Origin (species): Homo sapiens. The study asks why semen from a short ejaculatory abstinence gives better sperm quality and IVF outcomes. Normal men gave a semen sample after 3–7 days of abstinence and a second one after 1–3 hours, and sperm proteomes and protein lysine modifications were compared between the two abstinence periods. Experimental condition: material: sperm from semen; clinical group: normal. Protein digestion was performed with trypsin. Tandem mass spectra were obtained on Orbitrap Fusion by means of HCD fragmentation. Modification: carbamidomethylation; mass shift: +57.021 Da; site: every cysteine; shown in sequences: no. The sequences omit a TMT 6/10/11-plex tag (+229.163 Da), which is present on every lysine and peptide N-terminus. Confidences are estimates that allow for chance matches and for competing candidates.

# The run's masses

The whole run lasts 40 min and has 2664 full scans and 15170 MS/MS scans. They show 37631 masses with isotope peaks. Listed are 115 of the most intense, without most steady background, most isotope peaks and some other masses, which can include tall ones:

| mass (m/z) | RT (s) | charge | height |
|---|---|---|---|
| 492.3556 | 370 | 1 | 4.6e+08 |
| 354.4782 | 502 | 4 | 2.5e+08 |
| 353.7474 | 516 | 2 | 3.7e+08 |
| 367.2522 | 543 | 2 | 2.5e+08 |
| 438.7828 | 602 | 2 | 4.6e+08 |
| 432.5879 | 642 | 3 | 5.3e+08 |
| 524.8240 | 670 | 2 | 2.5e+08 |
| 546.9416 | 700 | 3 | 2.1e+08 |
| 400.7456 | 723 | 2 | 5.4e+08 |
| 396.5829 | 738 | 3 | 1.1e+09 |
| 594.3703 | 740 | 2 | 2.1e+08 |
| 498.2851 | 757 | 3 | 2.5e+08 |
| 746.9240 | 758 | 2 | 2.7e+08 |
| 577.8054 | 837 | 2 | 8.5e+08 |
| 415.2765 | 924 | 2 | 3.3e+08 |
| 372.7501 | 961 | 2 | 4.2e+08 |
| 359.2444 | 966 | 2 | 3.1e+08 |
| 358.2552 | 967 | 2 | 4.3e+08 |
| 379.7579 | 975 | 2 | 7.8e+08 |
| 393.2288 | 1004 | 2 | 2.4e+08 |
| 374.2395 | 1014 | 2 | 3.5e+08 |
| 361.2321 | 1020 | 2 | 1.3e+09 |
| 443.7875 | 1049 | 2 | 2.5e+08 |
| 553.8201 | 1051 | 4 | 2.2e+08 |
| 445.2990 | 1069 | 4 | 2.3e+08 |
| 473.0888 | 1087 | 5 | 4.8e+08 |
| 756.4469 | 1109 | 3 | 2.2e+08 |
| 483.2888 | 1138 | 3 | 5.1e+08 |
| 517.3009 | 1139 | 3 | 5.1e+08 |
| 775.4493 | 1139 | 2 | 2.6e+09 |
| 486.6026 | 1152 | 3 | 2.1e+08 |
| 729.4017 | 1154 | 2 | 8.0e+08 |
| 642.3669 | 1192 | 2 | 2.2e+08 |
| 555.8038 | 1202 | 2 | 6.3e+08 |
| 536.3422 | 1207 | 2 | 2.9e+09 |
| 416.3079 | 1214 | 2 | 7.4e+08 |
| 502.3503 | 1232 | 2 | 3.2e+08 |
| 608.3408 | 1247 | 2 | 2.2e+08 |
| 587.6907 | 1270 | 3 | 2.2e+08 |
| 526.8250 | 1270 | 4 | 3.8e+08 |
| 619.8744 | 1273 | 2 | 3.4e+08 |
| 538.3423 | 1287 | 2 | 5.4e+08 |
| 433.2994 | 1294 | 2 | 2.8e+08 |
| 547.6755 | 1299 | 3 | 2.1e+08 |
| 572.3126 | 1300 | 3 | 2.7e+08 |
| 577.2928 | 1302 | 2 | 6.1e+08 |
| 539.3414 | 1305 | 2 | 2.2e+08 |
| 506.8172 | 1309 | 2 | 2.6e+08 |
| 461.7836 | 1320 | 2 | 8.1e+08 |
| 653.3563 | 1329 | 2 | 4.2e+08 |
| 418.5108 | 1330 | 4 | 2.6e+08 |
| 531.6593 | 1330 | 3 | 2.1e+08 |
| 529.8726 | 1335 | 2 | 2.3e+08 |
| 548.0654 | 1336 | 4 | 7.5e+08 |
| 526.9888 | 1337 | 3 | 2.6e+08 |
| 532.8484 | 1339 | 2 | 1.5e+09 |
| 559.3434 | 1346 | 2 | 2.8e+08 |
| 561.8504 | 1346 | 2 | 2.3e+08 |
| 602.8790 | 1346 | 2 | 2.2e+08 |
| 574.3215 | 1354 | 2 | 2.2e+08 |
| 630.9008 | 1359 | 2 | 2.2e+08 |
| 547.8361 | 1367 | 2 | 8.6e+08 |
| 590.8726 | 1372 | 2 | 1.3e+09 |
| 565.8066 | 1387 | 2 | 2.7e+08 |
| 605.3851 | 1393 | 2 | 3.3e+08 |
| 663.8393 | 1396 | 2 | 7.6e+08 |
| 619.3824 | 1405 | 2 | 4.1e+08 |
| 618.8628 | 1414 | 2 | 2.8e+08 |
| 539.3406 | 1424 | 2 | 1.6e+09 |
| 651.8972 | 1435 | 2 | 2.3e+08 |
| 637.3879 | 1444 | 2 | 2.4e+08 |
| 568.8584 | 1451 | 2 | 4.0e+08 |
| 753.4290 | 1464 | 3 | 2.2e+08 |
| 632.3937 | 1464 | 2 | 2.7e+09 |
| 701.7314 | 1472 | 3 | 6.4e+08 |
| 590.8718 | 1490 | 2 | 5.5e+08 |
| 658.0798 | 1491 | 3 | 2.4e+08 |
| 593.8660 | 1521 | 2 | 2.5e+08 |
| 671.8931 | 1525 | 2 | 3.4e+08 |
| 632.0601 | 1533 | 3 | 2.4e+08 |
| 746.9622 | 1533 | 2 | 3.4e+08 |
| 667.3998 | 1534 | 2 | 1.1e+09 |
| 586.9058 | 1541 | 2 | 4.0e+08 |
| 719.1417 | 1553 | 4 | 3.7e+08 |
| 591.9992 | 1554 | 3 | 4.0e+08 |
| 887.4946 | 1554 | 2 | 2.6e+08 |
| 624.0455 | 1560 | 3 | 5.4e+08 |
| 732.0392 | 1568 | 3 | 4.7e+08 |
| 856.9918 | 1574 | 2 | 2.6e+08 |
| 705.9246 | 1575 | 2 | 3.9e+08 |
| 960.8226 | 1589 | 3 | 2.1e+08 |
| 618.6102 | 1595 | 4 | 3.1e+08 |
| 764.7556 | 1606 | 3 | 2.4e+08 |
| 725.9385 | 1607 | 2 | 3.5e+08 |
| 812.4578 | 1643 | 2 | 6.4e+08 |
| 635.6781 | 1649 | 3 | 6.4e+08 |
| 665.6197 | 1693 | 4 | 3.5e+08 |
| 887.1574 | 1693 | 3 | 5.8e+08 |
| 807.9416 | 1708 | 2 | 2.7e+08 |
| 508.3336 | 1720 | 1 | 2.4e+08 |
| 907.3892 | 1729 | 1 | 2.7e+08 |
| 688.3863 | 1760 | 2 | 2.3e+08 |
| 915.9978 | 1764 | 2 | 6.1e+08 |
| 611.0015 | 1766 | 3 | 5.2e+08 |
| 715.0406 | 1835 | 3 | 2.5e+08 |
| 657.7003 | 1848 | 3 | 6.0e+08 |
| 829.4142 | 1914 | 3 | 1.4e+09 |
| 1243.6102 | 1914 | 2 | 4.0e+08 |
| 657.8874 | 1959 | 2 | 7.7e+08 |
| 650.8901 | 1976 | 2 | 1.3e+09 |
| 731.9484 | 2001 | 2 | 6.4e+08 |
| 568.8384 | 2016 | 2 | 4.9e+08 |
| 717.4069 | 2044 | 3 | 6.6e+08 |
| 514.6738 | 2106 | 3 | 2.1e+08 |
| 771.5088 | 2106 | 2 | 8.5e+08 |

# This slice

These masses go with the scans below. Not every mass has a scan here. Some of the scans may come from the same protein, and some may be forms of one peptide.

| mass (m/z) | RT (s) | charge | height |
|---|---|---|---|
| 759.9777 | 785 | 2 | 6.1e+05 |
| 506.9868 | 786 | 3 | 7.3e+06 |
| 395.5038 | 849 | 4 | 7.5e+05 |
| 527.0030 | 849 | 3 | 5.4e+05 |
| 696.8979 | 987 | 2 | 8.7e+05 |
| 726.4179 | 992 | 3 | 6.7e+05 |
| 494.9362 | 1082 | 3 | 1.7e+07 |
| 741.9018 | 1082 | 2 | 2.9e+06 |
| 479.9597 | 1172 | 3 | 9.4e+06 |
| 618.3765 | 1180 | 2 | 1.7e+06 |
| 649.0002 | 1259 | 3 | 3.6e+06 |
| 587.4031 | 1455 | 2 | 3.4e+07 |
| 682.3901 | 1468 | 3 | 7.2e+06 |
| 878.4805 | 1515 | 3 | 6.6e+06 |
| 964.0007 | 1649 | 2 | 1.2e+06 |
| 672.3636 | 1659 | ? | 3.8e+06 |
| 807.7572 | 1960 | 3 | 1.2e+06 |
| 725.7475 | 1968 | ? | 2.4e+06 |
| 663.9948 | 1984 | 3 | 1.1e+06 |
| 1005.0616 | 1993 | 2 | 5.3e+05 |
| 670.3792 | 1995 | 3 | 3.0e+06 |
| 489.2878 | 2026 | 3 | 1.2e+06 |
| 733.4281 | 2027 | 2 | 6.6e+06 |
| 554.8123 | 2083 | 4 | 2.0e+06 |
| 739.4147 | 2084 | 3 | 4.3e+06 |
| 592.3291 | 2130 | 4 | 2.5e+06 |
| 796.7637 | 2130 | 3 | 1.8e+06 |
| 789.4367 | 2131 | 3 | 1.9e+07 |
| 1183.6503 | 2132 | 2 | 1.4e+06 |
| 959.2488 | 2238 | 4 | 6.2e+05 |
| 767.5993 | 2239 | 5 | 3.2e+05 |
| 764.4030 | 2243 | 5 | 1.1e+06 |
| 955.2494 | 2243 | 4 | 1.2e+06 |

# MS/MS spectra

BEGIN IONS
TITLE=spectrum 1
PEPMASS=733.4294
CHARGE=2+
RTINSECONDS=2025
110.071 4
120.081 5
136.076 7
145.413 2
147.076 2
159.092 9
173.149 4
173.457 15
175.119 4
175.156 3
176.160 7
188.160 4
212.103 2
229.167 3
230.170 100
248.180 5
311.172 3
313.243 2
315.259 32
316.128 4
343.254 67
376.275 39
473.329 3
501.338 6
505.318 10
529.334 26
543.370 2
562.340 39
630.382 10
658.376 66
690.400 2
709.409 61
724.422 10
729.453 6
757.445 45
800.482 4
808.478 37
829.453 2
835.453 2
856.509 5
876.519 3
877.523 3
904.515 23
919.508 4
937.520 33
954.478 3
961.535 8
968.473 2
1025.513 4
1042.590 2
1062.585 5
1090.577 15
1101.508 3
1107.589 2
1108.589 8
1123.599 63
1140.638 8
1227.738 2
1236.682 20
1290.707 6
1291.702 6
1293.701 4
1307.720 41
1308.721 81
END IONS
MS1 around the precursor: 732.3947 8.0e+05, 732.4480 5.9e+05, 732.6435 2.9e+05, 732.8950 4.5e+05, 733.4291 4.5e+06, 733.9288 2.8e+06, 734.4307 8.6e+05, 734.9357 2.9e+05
Top hit: LWEVFGEK - very high
Protein: Autophagy-related protein 16-1 (ATG16L1, Q676U5)
Fragment assignments:
120.08 immonium F
159.09 immonium W
230.17 tag ion
315.26 a(1)
316.13 internal-WE
343.25 b(1)
376.28 y(1)
501.34 a(2)
505.32 y(2)
529.33 b(2)
562.34 y(3)
630.38 a(3)
658.38 b(3)
709.41 y(4)
724.42 precursor-H2O^2+
729.45 a(4)
757.45 b(4)
808.48 y(5)
876.52 a(5)
877.52 a(5) isotope
904.52 b(5)
919.51 y(6)-H2O
937.52 y(6)
961.54 b(6)
1062.59 a(7)
1090.58 b(7)
1123.60 y(7)

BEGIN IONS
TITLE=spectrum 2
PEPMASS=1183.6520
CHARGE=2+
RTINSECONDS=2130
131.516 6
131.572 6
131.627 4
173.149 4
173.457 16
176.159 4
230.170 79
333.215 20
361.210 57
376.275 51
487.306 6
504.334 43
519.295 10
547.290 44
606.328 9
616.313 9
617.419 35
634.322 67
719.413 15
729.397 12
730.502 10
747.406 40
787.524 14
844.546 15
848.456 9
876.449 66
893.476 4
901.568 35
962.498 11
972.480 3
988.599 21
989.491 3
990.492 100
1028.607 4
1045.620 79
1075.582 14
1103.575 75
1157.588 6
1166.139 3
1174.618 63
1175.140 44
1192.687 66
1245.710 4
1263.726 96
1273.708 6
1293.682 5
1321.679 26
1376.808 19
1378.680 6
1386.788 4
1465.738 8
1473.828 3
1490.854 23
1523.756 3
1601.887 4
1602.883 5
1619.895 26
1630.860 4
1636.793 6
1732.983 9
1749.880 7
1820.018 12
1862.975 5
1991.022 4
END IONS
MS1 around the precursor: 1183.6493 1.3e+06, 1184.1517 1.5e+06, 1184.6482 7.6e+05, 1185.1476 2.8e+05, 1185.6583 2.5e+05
Top hit: MWSIENIAFGSGGGLLQK - very high
Protein: Nicotinamide phosphoribosyltransferase (NAMPT, P43490)
Fragment assignments:
230.17 tag ion
333.22 a(1)
361.21 b(1)
376.28 y(1)
487.31 y(2)-NH3
504.33 y(2)
519.30 a(2)
547.29 b(2)
606.33 a(3)
616.31 b(3)-H2O
617.42 y(3)
634.32 b(3)
719.41 a(4)
729.40 b(4)-H2O
730.50 y(4)
747.41 b(4)
787.52 y(5)
844.55 y(6)
848.46 a(5)
876.45 b(5)
901.57 y(7)
962.50 a(6)
972.48 b(6)-H2O
988.60 y(8)
990.49 b(6)
1045.62 y(9)
1075.58 a(7)
1103.58 b(7)
1157.59 b(8)-NH3
1174.62 b(8)
1175.14 precursor-NH3^2+
1192.69 y(10)
1245.71 y(11)-H2O
1263.73 y(11)
1293.68 a(9)
1321.68 b(9)
1376.81 y(12)
1465.74 b(11)
1473.83 y(13)-NH3
1490.85 y(13)
1601.89 y(14)-H2O
1602.88 y(14)-NH3
1619.90 y(14)
1636.79 b(14)
1732.98 y(15)
1749.88 b(15)
1820.02 y(16)
1862.98 b(16)
1991.02 b(17)

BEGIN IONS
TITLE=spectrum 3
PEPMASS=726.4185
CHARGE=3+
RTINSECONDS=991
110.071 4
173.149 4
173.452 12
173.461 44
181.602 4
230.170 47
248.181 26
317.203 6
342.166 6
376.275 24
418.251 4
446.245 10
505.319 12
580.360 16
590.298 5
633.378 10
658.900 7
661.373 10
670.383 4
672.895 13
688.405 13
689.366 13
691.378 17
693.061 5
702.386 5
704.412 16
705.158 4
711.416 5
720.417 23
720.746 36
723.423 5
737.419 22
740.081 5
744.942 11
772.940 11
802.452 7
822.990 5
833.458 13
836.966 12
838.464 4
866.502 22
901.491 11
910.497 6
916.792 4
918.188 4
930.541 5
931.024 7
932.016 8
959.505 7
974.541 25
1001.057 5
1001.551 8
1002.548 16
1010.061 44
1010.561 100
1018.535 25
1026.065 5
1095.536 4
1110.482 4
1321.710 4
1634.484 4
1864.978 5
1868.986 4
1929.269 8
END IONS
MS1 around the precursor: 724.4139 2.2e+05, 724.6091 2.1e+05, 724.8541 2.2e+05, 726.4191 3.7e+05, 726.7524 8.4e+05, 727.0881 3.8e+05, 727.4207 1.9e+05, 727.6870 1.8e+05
Top hit: SESGVLKGQEAQEK - very high
Protein: Testis-expressed basic protein 1 (TSBP1, Q5SRN2)
Fragment assignments:
230.17 tag ion
317.20 b(1)
376.28 y(1)
418.25 a(2)
446.25 b(2)
505.32 y(2)
580.36 b(7)^2+
590.30 b(4)
633.38 y(3)
661.37 a(5)
672.90 b(9)^2+
688.41 y(8)^2+
689.37 b(5)
704.41 y(4)
720.42 precursor-H2O^3+
720.75 precursor-NH3^3+
737.42 b(10)^2+
744.94 y(9)^2+
772.94 b(11)^2+
802.45 b(6)
822.99 y(11)^2+
833.46 y(5)
836.97 b(12)^2+
866.50 y(12)^2+
901.49 b(13)^2+
931.02 y(13)^2+
1018.54 y(7)

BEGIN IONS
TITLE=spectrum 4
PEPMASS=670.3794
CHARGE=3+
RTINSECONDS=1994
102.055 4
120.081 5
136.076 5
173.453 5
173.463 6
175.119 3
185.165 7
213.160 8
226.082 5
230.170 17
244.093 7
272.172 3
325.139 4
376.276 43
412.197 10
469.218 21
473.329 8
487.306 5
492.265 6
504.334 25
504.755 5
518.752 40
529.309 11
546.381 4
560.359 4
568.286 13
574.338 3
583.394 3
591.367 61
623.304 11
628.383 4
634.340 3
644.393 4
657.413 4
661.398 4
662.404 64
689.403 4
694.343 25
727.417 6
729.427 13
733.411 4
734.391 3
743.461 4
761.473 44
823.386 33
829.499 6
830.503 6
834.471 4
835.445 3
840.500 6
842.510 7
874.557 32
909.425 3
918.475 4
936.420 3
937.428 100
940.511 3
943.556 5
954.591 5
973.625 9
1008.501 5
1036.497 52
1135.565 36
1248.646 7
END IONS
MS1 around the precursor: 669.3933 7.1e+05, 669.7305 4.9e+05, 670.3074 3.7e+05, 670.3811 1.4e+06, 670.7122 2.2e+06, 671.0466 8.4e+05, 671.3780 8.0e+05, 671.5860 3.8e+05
Top hit: FDMAENVVIVASQK - very high
Protein: E3 ubiquitin-protein ligase HUWE1 (HUWE1, Q7Z6Z7)
Fragment assignments:
102.06 immonium E
120.08 immonium F
185.17 internal-VI-CO
213.16 internal-VI
226.08 internal-EN-H2O
230.17 tag ion
244.09 internal-EN
376.28 y(1)
492.27 b(2)
504.33 y(2)
574.34 y(3)-NH3
591.37 y(3)
623.30 b(3)
644.39 y(4)-H2O
662.40 y(4)
694.34 b(4)
743.46 y(5)-H2O
761.47 y(5)
823.39 b(5)
874.56 y(6)
937.43 b(6)
973.63 y(7)
1008.50 a(7)
1036.50 b(7)
1135.57 b(8)
1248.65 b(9)
Likely co-fragmented peptide: VPVSDLLLSYESPK [z=3] - y(2) 473.33, y(3) 560.36, y(4) 689.40, b(5) 727.42, b(6) 840.50

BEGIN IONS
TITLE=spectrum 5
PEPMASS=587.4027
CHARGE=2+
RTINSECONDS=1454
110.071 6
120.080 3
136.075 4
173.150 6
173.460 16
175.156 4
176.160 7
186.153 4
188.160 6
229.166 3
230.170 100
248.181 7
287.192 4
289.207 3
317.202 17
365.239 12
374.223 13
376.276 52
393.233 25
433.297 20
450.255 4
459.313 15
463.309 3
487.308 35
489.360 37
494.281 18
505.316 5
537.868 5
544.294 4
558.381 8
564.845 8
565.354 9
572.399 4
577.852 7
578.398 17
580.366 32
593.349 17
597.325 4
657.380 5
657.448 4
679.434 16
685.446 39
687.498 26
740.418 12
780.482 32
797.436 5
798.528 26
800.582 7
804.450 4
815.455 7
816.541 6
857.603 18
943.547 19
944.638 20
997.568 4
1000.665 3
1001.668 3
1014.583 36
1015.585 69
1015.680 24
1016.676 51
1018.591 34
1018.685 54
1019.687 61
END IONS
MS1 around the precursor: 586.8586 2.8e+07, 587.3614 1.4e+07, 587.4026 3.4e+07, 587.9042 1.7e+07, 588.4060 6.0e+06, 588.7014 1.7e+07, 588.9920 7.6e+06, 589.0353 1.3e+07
Top hit: SGLVVLK - very high
Protein: Testis-expressed basic protein 1 (TSBP1, Q5SRN2)
Fragment assignments:
230.17 tag ion
289.21 a(1)
317.20 b(1)
374.22 b(2)
376.28 y(1)
459.31 a(3)
487.31 b(3)
489.36 y(2)
578.40 precursor-H2O^2+
657.45 a(5)
685.45 b(5)
687.50 y(4)
798.53 b(6)
800.58 y(5)
857.60 y(6)

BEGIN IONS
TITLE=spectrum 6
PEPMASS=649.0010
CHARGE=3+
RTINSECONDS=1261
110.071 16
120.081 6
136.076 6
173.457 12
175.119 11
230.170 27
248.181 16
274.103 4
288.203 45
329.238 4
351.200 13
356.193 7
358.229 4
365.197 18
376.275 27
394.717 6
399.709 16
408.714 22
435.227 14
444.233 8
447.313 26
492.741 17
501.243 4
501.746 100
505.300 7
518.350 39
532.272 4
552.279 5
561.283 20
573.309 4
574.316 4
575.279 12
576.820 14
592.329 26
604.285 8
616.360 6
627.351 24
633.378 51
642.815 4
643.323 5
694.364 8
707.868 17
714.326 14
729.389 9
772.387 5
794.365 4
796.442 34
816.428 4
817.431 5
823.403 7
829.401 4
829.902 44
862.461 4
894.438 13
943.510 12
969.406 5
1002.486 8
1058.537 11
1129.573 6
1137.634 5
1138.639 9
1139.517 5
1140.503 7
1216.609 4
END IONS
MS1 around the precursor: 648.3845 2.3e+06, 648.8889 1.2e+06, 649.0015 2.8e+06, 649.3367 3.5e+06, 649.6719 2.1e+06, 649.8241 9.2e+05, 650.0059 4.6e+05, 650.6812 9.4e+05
Top hit: QFSHSADFYDAAK - very high
Protein: Cilia-and flagella-associated protein 96 (CFAP96, A7E2U8)
Fragment assignments:
110.07 immonium H
120.08 immonium F
136.08 immonium Y
230.17 tag ion
274.10 internal-SAD
356.19 b(4)-H2O^2+
358.23 b(1)
365.20 b(4)^2+
376.28 y(1)
399.71 b(5)-H2O^2+
408.71 b(5)^2+
435.23 b(6)-H2O^2+
444.23 b(6)^2+
447.31 y(2)
492.74 b(7)-H2O^2+
501.75 b(7)^2+
505.30 b(2)
518.35 y(3)
574.32 b(3)-H2O
575.28 b(8)^2+
592.33 b(3)
633.38 y(4)
643.32 precursor-NH3^3+
714.33 b(10)^2+
729.39 b(4)
796.44 y(5)
816.43 b(5)
943.51 y(6)
1002.49 b(7)
1058.54 y(7)
1129.57 y(8)
1216.61 y(9)

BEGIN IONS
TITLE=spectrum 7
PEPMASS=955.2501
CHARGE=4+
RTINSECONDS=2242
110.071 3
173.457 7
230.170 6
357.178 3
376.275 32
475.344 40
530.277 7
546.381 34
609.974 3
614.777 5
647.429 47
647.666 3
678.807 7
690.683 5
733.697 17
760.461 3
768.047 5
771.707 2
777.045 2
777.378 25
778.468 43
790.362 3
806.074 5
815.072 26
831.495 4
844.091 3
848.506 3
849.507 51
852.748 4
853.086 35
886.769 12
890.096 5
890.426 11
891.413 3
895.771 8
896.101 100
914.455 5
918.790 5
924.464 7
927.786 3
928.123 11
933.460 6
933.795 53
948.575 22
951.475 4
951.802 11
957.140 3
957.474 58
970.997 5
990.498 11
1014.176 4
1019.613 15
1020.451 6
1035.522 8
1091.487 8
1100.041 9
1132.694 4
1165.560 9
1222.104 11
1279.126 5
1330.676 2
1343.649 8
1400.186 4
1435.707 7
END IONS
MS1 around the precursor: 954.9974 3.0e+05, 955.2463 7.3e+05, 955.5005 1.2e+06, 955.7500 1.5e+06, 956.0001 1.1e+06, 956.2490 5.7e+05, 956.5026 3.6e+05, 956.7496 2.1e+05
Top hit: GQDMETEAHQNKLEEMINELAVAMTAVK - very high
Protein: Transmembrane emp24 domain-containing protein 2 (TMED2, Q15363)
Fragment assignments:
110.07 immonium H
230.17 tag ion
357.18 internal-INE
376.28 y(1)
475.34 y(2)
530.28 b(3)
546.38 y(3)
609.97 b(12)^3+
614.78 b(9)^2+
647.43 y(4)
647.67 b(13)^3+
678.81 b(10)^2+
690.68 b(14)^3+
733.70 b(15)^3+
760.46 y(5)-H2O
777.38 b(16)^3+
778.47 y(5)
790.36 b(5)
815.07 b(17)^3+
831.50 y(6)-H2O
849.51 y(6)
853.09 b(18)^3+
891.41 b(6)
896.10 b(19)^3+
914.46 b(12)^2+
933.80 b(20)^3+
948.58 y(7)
957.47 b(21)^3+
971.00 b(13)^2+
990.50 b(22)^3+
1014.18 b(23)^3+
1019.61 y(8)
1020.45 b(7)
1035.52 b(14)^2+
1091.49 b(8)
1100.04 b(15)^2+
1132.69 y(9)
1165.56 b(16)^2+
1222.10 b(17)^2+
1279.13 b(18)^2+
1343.65 b(19)^2+
1400.19 b(20)^2+
1435.71 b(21)^2+

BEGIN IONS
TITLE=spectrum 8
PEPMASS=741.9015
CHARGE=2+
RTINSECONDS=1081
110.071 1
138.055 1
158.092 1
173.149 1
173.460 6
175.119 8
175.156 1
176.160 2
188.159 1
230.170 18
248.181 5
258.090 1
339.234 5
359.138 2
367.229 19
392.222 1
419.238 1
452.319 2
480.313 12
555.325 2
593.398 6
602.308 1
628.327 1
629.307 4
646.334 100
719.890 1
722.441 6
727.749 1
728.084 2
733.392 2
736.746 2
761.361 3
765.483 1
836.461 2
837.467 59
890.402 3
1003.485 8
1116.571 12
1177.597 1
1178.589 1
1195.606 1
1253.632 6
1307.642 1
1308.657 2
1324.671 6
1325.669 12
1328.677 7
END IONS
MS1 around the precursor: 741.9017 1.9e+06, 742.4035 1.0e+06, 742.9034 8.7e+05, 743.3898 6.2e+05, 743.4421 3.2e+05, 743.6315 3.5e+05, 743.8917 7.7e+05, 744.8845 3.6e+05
Top hit: HIIEDPCTLR - very high
Protein: E3 ubiquitin-protein ligase HUWE1 (HUWE1, Q7Z6Z7)
Fragment assignments:
110.07 immonium H
158.09 y(1)-NH3
175.12 y(1)
230.17 tag ion
258.09 internal-PC
339.23 a(1)
359.14 internal-PCT
367.23 b(1)
419.24 b(5)^2+
452.32 a(2)
480.31 b(2)
593.40 b(3)
628.33 y(5)-H2O
629.31 y(5)-NH3
646.33 y(5)
722.44 b(4)
733.39 precursor-NH3^2+
761.36 y(6)
837.47 b(5)
890.40 y(7)
1003.49 y(8)
1116.57 y(9)
1177.60 b(8)-H2O
1195.61 b(8)

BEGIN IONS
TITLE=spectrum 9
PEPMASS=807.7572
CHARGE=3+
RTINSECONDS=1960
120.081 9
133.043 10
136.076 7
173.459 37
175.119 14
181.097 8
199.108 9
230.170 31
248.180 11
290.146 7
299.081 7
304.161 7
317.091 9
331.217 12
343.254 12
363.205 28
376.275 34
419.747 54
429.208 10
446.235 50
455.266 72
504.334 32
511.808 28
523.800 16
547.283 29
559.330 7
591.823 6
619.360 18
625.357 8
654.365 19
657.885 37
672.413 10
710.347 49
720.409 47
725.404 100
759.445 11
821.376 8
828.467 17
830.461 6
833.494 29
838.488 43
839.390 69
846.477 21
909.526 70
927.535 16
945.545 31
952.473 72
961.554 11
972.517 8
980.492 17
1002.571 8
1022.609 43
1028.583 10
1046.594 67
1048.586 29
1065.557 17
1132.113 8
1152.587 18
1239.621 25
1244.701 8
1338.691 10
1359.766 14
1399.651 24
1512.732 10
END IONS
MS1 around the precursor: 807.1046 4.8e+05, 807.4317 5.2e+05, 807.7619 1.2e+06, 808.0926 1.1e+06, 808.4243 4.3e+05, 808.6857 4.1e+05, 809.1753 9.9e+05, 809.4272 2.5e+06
Top hit: TPPEAIALCSSLLEYTPSSR - very high
Protein: Glycogen synthase kinase-3 alpha (GSK3A, P49840)
Fragment assignments:
133.04 immonium C(cam)
136.08 immonium Y
175.12 y(1)
181.10 internal-TP-H2O
199.11 internal-TP
230.17 tag ion
331.22 b(1)
429.21 y(4)-NH3
446.24 y(4)
547.28 y(5)
654.37 b(4)
710.35 y(6)
725.40 b(5)
821.38 y(7)-H2O
838.49 b(6)
839.39 y(7)
909.53 b(7)
952.47 y(8)
1022.61 b(8)
1065.56 y(9)
1152.59 y(10)
1239.62 y(11)
1338.69 b(11)-H2O
1399.65 y(12)
1512.73 y(13)

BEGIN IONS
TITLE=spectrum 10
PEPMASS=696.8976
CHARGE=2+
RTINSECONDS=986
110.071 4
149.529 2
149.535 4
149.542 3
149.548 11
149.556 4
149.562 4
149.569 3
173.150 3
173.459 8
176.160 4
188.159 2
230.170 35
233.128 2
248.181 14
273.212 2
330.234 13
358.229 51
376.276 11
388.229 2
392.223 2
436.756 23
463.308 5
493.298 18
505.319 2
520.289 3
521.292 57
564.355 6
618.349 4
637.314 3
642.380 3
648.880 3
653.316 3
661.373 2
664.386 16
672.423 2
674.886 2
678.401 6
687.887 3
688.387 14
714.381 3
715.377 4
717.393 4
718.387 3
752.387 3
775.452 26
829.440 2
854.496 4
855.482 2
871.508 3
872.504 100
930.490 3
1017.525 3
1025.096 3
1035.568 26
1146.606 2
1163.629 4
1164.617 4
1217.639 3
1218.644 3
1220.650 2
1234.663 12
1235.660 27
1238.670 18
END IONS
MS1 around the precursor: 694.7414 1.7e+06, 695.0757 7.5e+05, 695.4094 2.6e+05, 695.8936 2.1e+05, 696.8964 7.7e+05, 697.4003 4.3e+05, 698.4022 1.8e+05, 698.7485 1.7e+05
Top hit: QYPPNTSK - very high
Protein: Nicotinamide phosphoribosyltransferase (NAMPT, P43490)
Fragment assignments:
230.17 tag ion
330.23 a(1)
358.23 b(1)
376.28 y(1)
388.23 y(5)^2+
436.76 y(6)^2+
463.31 y(2)
493.30 a(2)
521.29 b(2)
564.36 y(3)
618.35 b(3)
661.37 y(4)-NH3
678.40 y(4)
687.89 precursor-H2O^2+
688.39 precursor-NH3^2+
775.45 y(5)
829.44 b(5)
854.50 y(6)-H2O
855.48 y(6)-NH3
872.50 y(6)
930.49 b(6)
1017.53 b(7)
1035.57 y(7)

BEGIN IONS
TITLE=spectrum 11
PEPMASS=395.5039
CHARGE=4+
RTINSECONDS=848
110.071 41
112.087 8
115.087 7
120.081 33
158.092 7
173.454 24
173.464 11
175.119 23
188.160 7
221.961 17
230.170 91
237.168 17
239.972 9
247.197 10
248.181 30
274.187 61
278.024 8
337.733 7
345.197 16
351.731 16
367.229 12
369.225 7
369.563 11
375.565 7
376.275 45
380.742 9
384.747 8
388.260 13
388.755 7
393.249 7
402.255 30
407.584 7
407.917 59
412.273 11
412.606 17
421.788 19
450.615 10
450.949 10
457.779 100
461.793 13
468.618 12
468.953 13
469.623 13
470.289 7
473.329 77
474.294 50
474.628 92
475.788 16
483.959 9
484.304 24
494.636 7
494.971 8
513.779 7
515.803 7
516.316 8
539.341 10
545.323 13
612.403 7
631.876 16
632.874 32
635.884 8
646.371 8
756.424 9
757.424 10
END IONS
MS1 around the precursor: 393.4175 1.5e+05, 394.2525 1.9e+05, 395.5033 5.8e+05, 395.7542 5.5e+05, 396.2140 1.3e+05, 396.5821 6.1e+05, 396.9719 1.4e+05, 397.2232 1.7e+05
Top hit: DKTFRPK - very high
Protein: MOB kinase activator 3A (MOB3A, Q96BX8) (or a close relative)
Fragment assignments:
112.09 immonium R-NH3
120.08 immonium F
230.17 tag ion
237.17 y(2)^2+
345.20 b(1)
351.73 b(2)^2+
369.56 b(5)^3+
376.28 y(1)
388.76 y(4)^2+
393.25 b(3)-H2O^2+
402.26 b(3)^2+
412.27 y(6)^3+
473.33 y(2)
475.79 b(4)^2+
545.32 b(5)-NH3^2+
612.40 y(3)-NH3

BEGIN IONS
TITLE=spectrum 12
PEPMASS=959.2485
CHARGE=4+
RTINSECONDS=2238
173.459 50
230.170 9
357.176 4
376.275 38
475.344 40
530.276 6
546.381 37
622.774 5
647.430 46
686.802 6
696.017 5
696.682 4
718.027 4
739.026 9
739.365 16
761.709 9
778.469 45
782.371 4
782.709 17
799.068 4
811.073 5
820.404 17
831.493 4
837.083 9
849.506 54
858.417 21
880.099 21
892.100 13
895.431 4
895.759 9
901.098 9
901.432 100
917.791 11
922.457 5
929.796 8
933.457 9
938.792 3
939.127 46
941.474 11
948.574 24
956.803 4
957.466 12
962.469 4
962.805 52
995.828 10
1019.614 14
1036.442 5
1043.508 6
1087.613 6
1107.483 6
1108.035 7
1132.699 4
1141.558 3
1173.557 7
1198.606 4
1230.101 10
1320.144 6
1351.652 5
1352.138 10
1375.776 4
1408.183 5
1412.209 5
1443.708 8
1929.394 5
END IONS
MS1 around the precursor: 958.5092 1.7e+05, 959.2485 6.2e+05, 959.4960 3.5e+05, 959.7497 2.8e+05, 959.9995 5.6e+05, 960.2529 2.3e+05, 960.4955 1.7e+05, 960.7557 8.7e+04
Relative to scan 7, this peptide measures about 15.99 Da heavier. Shared peaks include scan 7's y(2), y(3), y(4), y(5), y(6), y(7), y(8) and y(9). Shifted by that mass, divided by the ion's charge: scan 7's b(7) to 1036.44, b(8) to 1107.48, b(9)^2+ to 622.77, b(10)^2+ to 686.80, b(12)^2+ to 922.46.
Top hit: GQDM(ox)ETEAHQNKLEEMINELAVAMTAVK - very high
Protein: Transmembrane emp24 domain-containing protein 2 (TMED2, Q15363)
Fragment assignments:
230.17 tag ion
357.18 internal-INE
376.28 y(1)
475.34 y(2)
530.28 b(3)
546.38 y(3)
622.77 b(9)^2+
647.43 y(4)
686.80 b(10)^2+
696.02 b(14)^3+
739.03 b(15)^3+
739.37 b(15)^3+ isotope
778.47 y(5)
782.71 b(16)^3+
820.40 b(17)^3+
831.49 y(6)-H2O
849.51 y(6)
858.42 b(18)^3+
901.43 b(19)^3+
922.46 b(12)^2+
939.13 b(20)^3+
948.57 y(7)
962.81 b(21)^3+
995.83 b(22)^3+
1019.61 y(8)
1036.44 b(7)
1043.51 b(14)^2+
1107.48 b(8)
1108.04 b(15)^2+
1132.70 y(9)
1173.56 b(16)^2+
1230.10 b(17)^2+
1351.65 b(19)^2+
1375.78 y(11)
1408.18 b(20)^2+
1443.71 b(21)^2+

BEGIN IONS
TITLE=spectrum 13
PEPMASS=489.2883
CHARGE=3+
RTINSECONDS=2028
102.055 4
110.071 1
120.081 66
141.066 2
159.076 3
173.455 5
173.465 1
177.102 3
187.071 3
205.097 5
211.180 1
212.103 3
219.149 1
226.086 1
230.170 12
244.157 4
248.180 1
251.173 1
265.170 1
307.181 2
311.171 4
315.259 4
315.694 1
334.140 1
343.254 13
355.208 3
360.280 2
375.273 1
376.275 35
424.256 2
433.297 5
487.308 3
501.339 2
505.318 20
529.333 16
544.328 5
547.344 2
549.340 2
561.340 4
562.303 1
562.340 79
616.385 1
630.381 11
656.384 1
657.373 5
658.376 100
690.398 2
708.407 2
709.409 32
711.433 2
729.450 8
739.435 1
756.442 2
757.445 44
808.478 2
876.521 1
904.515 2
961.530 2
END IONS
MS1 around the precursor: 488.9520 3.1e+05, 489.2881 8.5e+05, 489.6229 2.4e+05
The same neutral mass as scan 1, at another charge and at about the same time. The peaks in common include that scan's b(4), b(5), b(6), y(1), y(2), y(3), y(4) and y(5).
Top hit: LWEVFGEK - very high
Protein: Autophagy-related protein 16-1 (ATG16L1, Q676U5)
Fragment assignments:
102.06 immonium E
120.08 immonium F
159.08 internal-GE-CO
177.10 internal-FG-CO
187.07 internal-GE
205.10 internal-FG
230.17 tag ion
244.16 y(2)-H2O^2+
315.26 a(1)
334.14 internal-FGE
343.25 b(1)
355.21 y(4)^2+
376.28 y(1)
487.31 y(2)-H2O
501.34 a(2)
505.32 y(2)
529.33 b(2)
544.33 y(3)-H2O
562.30 y(7)^2+
562.34 y(3)
630.38 a(3)
658.38 b(3)
709.41 y(4)
729.45 a(4)
739.44 b(4)-H2O
757.45 b(4)
808.48 y(5)
876.52 a(5)
904.52 b(5)
961.53 b(6)

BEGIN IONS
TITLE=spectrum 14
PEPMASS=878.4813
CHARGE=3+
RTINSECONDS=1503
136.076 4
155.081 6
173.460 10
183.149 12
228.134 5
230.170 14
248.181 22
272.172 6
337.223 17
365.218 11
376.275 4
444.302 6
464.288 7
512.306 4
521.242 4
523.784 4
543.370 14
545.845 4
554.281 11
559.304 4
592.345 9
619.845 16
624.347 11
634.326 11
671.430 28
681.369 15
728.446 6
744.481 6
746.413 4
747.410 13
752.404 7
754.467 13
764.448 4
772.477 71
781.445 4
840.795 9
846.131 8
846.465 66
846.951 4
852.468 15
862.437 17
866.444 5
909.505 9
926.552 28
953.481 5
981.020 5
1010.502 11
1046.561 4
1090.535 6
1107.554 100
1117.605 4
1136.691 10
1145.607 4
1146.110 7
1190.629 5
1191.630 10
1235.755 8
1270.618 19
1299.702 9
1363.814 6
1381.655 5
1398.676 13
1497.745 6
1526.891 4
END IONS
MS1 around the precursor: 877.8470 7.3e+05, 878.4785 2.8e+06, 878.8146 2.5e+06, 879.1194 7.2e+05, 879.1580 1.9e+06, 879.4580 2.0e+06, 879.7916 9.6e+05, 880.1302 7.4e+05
Top hit: TIVQTPGPIVQYPGSNAGPPSAPR - very high
Protein: Testis-expressed basic protein 1 (TSBP1, Q5SRN2)
Fragment assignments:
136.08 immonium Y
155.08 internal-PG
228.13 internal-VQ
230.17 tag ion
272.17 y(2)
365.22 internal-PGPI
444.30 b(2)
464.29 internal-PGPIV
543.37 b(3)
554.28 y(12)^2+
592.35 internal-PGPIVQ
624.35 y(6)
671.43 b(4)
681.37 y(7)
744.48 a(5)
752.40 y(8)
754.47 b(5)-H2O
772.48 b(5)
866.44 y(9)
926.55 b(7)
953.48 y(10)
1010.50 y(11)
1090.54 y(12)-NH3
1107.55 y(12)
1136.69 b(9)
1235.76 b(10)
1270.62 y(13)
1363.81 b(11)
1381.66 y(14)-NH3
1398.68 y(14)
1497.75 y(15)
1526.89 b(12)

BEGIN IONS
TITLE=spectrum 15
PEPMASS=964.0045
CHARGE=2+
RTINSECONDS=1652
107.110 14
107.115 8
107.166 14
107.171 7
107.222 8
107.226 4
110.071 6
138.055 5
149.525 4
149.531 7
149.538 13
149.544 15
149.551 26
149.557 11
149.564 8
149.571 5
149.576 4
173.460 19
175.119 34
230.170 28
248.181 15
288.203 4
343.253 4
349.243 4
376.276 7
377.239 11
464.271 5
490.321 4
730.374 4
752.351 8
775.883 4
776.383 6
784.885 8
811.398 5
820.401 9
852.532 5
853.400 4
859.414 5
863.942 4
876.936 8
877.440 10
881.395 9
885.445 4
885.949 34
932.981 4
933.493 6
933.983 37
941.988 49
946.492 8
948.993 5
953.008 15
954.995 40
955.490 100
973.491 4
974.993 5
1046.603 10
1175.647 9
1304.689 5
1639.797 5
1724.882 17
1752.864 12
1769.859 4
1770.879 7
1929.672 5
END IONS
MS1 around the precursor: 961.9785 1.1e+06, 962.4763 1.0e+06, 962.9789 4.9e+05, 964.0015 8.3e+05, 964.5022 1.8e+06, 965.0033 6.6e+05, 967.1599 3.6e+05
Top hit: unknown

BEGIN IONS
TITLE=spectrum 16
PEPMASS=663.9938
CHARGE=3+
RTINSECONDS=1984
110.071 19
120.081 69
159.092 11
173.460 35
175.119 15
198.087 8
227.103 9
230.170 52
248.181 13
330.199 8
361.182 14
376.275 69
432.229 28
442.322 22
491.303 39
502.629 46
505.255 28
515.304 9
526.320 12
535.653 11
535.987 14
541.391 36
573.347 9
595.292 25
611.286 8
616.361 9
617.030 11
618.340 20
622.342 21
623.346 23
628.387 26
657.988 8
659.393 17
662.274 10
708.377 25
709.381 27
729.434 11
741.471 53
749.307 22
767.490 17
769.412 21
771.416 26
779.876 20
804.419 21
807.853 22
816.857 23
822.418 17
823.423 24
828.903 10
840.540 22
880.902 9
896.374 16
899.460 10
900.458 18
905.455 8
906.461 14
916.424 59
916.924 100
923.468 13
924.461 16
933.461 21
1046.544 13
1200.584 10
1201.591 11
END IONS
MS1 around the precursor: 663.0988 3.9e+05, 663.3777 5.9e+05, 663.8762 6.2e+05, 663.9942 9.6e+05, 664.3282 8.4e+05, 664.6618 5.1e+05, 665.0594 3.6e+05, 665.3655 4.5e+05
Top hit: unassigned

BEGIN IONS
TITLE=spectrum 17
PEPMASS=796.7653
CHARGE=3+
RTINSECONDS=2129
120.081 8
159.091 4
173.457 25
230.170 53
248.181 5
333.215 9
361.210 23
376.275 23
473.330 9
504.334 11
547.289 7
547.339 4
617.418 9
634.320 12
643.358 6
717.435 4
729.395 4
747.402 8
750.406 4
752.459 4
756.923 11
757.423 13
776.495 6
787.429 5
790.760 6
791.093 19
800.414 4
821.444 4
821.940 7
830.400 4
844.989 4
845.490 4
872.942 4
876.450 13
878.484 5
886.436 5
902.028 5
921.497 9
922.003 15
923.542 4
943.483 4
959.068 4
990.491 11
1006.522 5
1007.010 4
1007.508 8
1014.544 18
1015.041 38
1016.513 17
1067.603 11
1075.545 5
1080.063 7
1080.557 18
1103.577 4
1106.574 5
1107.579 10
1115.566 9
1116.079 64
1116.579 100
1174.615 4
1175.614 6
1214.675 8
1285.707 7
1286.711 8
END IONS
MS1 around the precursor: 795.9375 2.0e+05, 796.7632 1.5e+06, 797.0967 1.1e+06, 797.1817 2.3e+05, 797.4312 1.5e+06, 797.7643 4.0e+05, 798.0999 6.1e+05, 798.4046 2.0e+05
Top hit: unknown

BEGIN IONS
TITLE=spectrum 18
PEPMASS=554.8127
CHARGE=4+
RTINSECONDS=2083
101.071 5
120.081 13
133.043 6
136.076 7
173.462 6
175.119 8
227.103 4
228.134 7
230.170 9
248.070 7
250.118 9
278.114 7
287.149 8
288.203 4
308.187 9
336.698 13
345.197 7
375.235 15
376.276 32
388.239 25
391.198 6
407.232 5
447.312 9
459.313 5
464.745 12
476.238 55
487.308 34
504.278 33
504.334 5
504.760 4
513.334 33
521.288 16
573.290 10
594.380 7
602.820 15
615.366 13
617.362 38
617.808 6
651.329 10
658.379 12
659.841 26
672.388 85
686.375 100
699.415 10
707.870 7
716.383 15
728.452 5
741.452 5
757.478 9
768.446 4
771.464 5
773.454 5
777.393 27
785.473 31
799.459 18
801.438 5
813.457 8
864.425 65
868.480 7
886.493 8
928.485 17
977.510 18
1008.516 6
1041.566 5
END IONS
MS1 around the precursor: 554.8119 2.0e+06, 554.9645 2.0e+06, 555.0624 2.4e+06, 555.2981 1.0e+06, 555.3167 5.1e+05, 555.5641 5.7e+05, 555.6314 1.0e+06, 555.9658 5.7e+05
Top hit: GLIEGNDIYGNALAGIQIR - high; SAVQGLLNYINNWHK at M+1 - very low
Different peptides fit this precursor.
Protein: F-box only protein 11 (FBXO11, Q86XK2)
Fragment assignments, assuming the first:
101.07 immonium Q
136.08 immonium Y
175.12 y(1)
288.20 y(2)
699.42 b(5)
813.46 b(6)
928.49 b(7)
1041.57 b(8)

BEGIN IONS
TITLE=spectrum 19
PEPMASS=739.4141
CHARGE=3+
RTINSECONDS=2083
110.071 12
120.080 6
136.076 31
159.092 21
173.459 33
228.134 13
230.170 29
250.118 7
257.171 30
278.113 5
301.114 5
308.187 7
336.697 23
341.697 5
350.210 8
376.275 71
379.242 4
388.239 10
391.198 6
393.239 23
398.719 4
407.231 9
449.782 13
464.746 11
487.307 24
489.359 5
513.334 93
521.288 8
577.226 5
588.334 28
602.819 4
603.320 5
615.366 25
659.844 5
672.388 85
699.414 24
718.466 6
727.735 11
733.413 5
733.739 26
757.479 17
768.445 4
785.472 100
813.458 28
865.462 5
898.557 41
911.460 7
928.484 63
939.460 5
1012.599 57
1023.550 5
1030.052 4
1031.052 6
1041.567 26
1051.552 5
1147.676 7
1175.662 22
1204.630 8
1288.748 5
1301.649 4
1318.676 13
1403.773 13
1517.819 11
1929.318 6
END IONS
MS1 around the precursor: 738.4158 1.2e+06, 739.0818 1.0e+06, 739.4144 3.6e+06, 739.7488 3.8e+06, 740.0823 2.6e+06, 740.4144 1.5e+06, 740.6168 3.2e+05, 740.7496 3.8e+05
Top hit: SAVQGLLNYINNWHK at M+1 - high
Fragment assignments:
110.07 immonium H
136.08 immonium Y
159.09 immonium W
228.13 internal-VQ
230.17 tag ion
250.12 internal-NY-CO
257.17 y(2)^2+
278.11 internal-NY
341.70 y(3)-NH3^2+
350.21 y(3)^2+
376.28 y(1)
388.24 b(2)
391.20 internal-LNY
398.72 y(4)-NH3^2+
407.23 y(4)^2+
487.31 b(3)
513.33 y(2)
615.37 b(4)
672.39 b(5)
699.41 y(3)
733.41 precursor-NH3^3+
757.48 a(6)
768.45 b(6)-NH3
785.47 b(6)
813.46 y(4)
898.56 b(7)
1012.60 b(8)
1023.55 y(6)-NH3
1175.66 b(9)
1288.75 b(10)

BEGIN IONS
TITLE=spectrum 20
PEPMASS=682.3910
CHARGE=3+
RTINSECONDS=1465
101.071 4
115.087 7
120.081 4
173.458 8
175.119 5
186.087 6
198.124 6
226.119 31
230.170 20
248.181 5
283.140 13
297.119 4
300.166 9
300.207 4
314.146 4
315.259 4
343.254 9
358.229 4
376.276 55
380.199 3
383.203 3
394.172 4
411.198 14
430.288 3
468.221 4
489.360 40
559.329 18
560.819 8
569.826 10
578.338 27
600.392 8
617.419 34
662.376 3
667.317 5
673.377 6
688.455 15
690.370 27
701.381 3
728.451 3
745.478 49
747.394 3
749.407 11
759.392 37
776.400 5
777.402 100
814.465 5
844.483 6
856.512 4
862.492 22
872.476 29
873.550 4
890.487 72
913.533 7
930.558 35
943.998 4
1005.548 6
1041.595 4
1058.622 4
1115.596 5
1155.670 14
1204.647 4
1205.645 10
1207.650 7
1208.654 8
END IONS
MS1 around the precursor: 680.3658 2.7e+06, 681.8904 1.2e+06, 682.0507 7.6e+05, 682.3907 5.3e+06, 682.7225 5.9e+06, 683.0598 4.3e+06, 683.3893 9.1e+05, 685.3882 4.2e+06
Top hit: ISEMSIPQGQGAQIK - very high
Protein: Testis-expressed basic protein 1 (TSBP1, Q5SRN2)
Fragment assignments:
101.07 immonium Q
186.09 internal-QG
198.12 internal-PQ-CO
226.12 internal-PQ
230.17 tag ion
283.14 internal-PQG
314.15 internal-QGQ
315.26 a(1)
343.25 b(1)
376.28 y(1)
411.20 internal-PQGQ
430.29 b(2)
468.22 internal-PQGQG
489.36 y(2)
559.33 b(3)
569.83 y(9)-NH3^2+
578.34 y(9)^2+
600.39 y(3)-NH3
617.42 y(3)
662.38 a(4)
688.46 y(4)
690.37 b(4)
728.45 y(5)-NH3
745.48 y(5)
749.41 a(5)
759.39 b(5)-H2O
777.40 b(5)
856.51 y(6)-NH3
862.49 a(6)
872.48 b(6)-H2O
890.49 b(6)
913.53 y(7)-NH3
930.56 y(7)
1041.60 y(8)-NH3
1058.62 y(8)
1115.60 b(8)
1155.67 y(9)

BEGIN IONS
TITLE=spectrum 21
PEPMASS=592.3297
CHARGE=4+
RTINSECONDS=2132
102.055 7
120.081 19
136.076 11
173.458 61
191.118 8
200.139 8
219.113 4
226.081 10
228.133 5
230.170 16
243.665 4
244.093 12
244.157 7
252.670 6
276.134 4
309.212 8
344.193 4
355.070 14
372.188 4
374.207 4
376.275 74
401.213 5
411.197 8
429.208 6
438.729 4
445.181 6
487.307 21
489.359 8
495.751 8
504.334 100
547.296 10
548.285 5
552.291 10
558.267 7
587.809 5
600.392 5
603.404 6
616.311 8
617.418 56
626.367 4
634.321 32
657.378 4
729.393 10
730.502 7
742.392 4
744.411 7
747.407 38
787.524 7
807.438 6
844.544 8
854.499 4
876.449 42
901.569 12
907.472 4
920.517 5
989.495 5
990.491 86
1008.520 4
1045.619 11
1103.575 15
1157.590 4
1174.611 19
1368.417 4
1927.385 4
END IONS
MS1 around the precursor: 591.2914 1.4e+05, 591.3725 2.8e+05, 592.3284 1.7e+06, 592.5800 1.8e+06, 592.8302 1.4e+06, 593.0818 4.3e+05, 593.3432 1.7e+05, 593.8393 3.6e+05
Same neutral mass as scan 2, in a different charge state and at about the same time. Shared peaks include that scan's y(1), y(2), y(3), y(4), y(5), y(6), y(7) and y(9).
Top hit: MWSIENIAFGSGGGLLQK - very high
Protein: Nicotinamide phosphoribosyltransferase (NAMPT, P43490)
Fragment assignments:
102.06 immonium E
120.08 immonium F
191.12 internal-AF-CO
200.14 internal-NI-CO
219.11 internal-AF
226.08 internal-EN-H2O
228.13 internal-NI
230.17 tag ion
244.09 internal-EN
244.16 y(2)-NH3^2+
252.67 y(2)^2+
276.13 internal-AFG
309.21 y(3)^2+
376.28 y(1)
487.31 y(2)-NH3
504.33 y(2)
547.30 b(2)
600.39 y(3)-NH3
616.31 b(3)-H2O
617.42 y(3)
634.32 b(3)
729.39 b(4)-H2O
730.50 y(4)
747.41 b(4)
787.52 y(5)
844.54 y(6)
876.45 b(5)
901.57 y(7)
990.49 b(6)
1045.62 y(9)
1103.58 b(7)
1157.59 b(8)-NH3
1174.61 b(8)

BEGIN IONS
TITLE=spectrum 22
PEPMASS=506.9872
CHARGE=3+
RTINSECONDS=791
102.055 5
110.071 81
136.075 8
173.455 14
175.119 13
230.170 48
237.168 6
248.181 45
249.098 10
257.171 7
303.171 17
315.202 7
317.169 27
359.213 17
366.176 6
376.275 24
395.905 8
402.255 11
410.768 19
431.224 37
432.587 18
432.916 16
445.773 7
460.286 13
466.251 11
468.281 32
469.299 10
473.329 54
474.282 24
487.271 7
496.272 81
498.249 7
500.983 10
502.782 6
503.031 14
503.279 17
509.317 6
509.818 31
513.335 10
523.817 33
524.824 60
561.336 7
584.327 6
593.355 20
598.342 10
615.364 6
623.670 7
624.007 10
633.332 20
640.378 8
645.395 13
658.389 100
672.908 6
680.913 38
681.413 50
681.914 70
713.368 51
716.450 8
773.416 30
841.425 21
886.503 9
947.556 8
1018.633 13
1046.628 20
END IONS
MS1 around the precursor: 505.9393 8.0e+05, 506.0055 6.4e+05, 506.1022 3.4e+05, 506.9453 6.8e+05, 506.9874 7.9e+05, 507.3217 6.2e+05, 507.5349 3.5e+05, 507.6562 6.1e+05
Top hit: KSESGVPK - high
Protein: Testis-expressed basic protein 1 (TSBP1, Q5SRN2)
Fragment assignments:
102.06 immonium E
230.17 tag ion
237.17 y(2)^2+
376.28 y(1)
402.26 b(3)^2+
445.77 b(4)^2+
473.33 y(2)
474.28 b(5)^2+
500.98 precursor-H2O^3+
523.82 b(6)^2+
716.45 y(5)
947.56 b(5)
1018.63 a(6)
1046.63 b(6)

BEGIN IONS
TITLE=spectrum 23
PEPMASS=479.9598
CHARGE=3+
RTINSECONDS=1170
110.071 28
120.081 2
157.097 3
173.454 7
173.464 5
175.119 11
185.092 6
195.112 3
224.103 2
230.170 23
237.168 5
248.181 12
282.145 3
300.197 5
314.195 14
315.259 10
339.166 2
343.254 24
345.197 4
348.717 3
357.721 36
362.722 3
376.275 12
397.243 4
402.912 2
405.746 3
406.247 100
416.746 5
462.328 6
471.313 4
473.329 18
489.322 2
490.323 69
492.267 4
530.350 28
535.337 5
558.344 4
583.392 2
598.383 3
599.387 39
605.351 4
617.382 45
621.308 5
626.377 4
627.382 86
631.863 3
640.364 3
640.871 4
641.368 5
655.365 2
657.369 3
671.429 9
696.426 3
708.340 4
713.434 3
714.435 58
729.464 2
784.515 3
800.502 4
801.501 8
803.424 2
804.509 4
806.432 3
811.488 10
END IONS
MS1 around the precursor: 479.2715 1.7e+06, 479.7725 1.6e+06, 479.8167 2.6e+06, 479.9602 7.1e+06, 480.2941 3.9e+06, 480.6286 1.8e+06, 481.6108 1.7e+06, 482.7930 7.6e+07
Top hit: IFHPPSGPK - very high
Protein: Cilia-and flagella-associated protein 96 (CFAP96, A7E2U8)
Fragment assignments:
110.07 immonium H
120.08 immonium F
157.10 internal-PS-CO
185.09 internal-PS
195.11 internal-PP
230.17 tag ion
237.17 y(2)^2+
282.15 internal-PPS
314.20 b(3)^2+
315.26 a(1)
339.17 internal-PPSG
343.25 b(1)
348.72 y(5)-H2O^2+
357.72 y(5)^2+
362.72 b(4)^2+
376.28 y(1)
397.24 y(6)-H2O^2+
406.25 y(6)^2+
462.33 a(2)
473.33 y(2)
490.32 b(2)
530.35 y(3)
599.39 a(3)
617.38 y(4)
627.38 b(3)
696.43 y(5)-H2O
714.44 y(5)
811.49 y(6)

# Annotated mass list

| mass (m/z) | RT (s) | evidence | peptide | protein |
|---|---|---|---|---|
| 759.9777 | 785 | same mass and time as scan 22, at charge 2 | KSESGVPK | TSBP1 |
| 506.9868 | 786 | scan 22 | KSESGVPK | TSBP1 |
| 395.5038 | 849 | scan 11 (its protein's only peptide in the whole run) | DKTFRPK | MOB3A (or a close relative) (rests on one peptide) |
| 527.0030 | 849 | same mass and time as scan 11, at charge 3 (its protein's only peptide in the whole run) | DKTFRPK | MOB3A (or a close relative) (rests on one peptide) |
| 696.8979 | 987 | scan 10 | QYPPNTSK | NAMPT |
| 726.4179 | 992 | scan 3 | SESGVLKGQEAQEK | TSBP1 |
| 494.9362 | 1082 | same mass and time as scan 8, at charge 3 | HIIEDPCTLR | HUWE1 |
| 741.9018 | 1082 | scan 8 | HIIEDPCTLR | HUWE1 |
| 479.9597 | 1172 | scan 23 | IFHPPSGPK | CFAP96 |
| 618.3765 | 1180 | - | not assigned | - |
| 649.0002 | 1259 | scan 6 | QFSHSADFYDAAK | CFAP96 |
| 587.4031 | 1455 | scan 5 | SGLVVLK | TSBP1 |
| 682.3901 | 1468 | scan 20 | ISEMSIPQGQGAQIK | TSBP1 |
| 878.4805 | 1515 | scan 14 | TIVQTPGPIVQYPGSNAGPPSAPR | TSBP1 |
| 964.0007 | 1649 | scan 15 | not assigned | - |
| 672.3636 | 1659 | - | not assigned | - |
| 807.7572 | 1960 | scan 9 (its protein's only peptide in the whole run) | TPPEAIALCSSLLEYTPSSR | GSK3A (rests on one peptide) |
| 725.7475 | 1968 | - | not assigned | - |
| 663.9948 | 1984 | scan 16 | not assigned | - |
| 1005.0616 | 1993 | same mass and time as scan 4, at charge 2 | FDMAENVVIVASQK | HUWE1 |
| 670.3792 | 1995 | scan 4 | FDMAENVVIVASQK | HUWE1 |
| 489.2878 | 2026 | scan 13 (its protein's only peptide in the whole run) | LWEVFGEK | ATG16L1 (rests on one peptide) |
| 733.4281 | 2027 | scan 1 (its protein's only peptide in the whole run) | LWEVFGEK | ATG16L1 (rests on one peptide) |
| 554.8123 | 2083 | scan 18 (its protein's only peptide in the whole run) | GLIEGNDIYGNALAGIQIR | FBXO11 (rests on one peptide) |
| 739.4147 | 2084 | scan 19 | SAVQGLLNYINNWHK at M+1 | - |
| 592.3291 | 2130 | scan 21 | MWSIENIAFGSGGGLLQK | NAMPT |
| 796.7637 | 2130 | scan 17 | not assigned | - |
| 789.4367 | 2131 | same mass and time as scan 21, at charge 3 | MWSIENIAFGSGGGLLQK | NAMPT |
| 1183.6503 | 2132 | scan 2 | MWSIENIAFGSGGGLLQK | NAMPT |
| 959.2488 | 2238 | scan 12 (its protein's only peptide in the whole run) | GQDM(ox)ETEAHQNKLEEMINELAVAMTAVK | TMED2 (rests on one peptide) |
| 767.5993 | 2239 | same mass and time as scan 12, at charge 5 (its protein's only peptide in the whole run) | GQDM(ox)ETEAHQNKLEEMINELAVAMTAVK | TMED2 (rests on one peptide) |
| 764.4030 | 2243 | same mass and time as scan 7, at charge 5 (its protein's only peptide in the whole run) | GQDMETEAHQNKLEEMINELAVAMTAVK | TMED2 (rests on one peptide) |
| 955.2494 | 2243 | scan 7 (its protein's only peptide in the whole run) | GQDMETEAHQNKLEEMINELAVAMTAVK | TMED2 (rests on one peptide) |

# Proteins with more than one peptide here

- Scans 2, 10 and 21: 2 peptides of Nicotinamide phosphoribosyltransferase (NAMPT, P43490). These scans cover residues 25-32 and 372-389 of its 491 residues.
- Scans 3, 5, 14, 20 and 22: 5 peptides of Testis-expressed basic protein 1 (TSBP1, Q5SRN2). These scans cover residues 156-179, 310-324, 340-347, 356-362 and 476-489 of its 563 residues.
- Scans 4 and 8: 2 peptides of E3 ubiquitin-protein ligase HUWE1 (HUWE1, Q7Z6Z7). These scans cover residues 1826-1835 and 3684-3697 of its 4374 residues.
- Scans 6 and 23: 2 peptides of Cilia-and flagella-associated protein 96 (CFAP96, A7E2U8). These scans cover residues 162-174 and 272-280 of its 309 residues.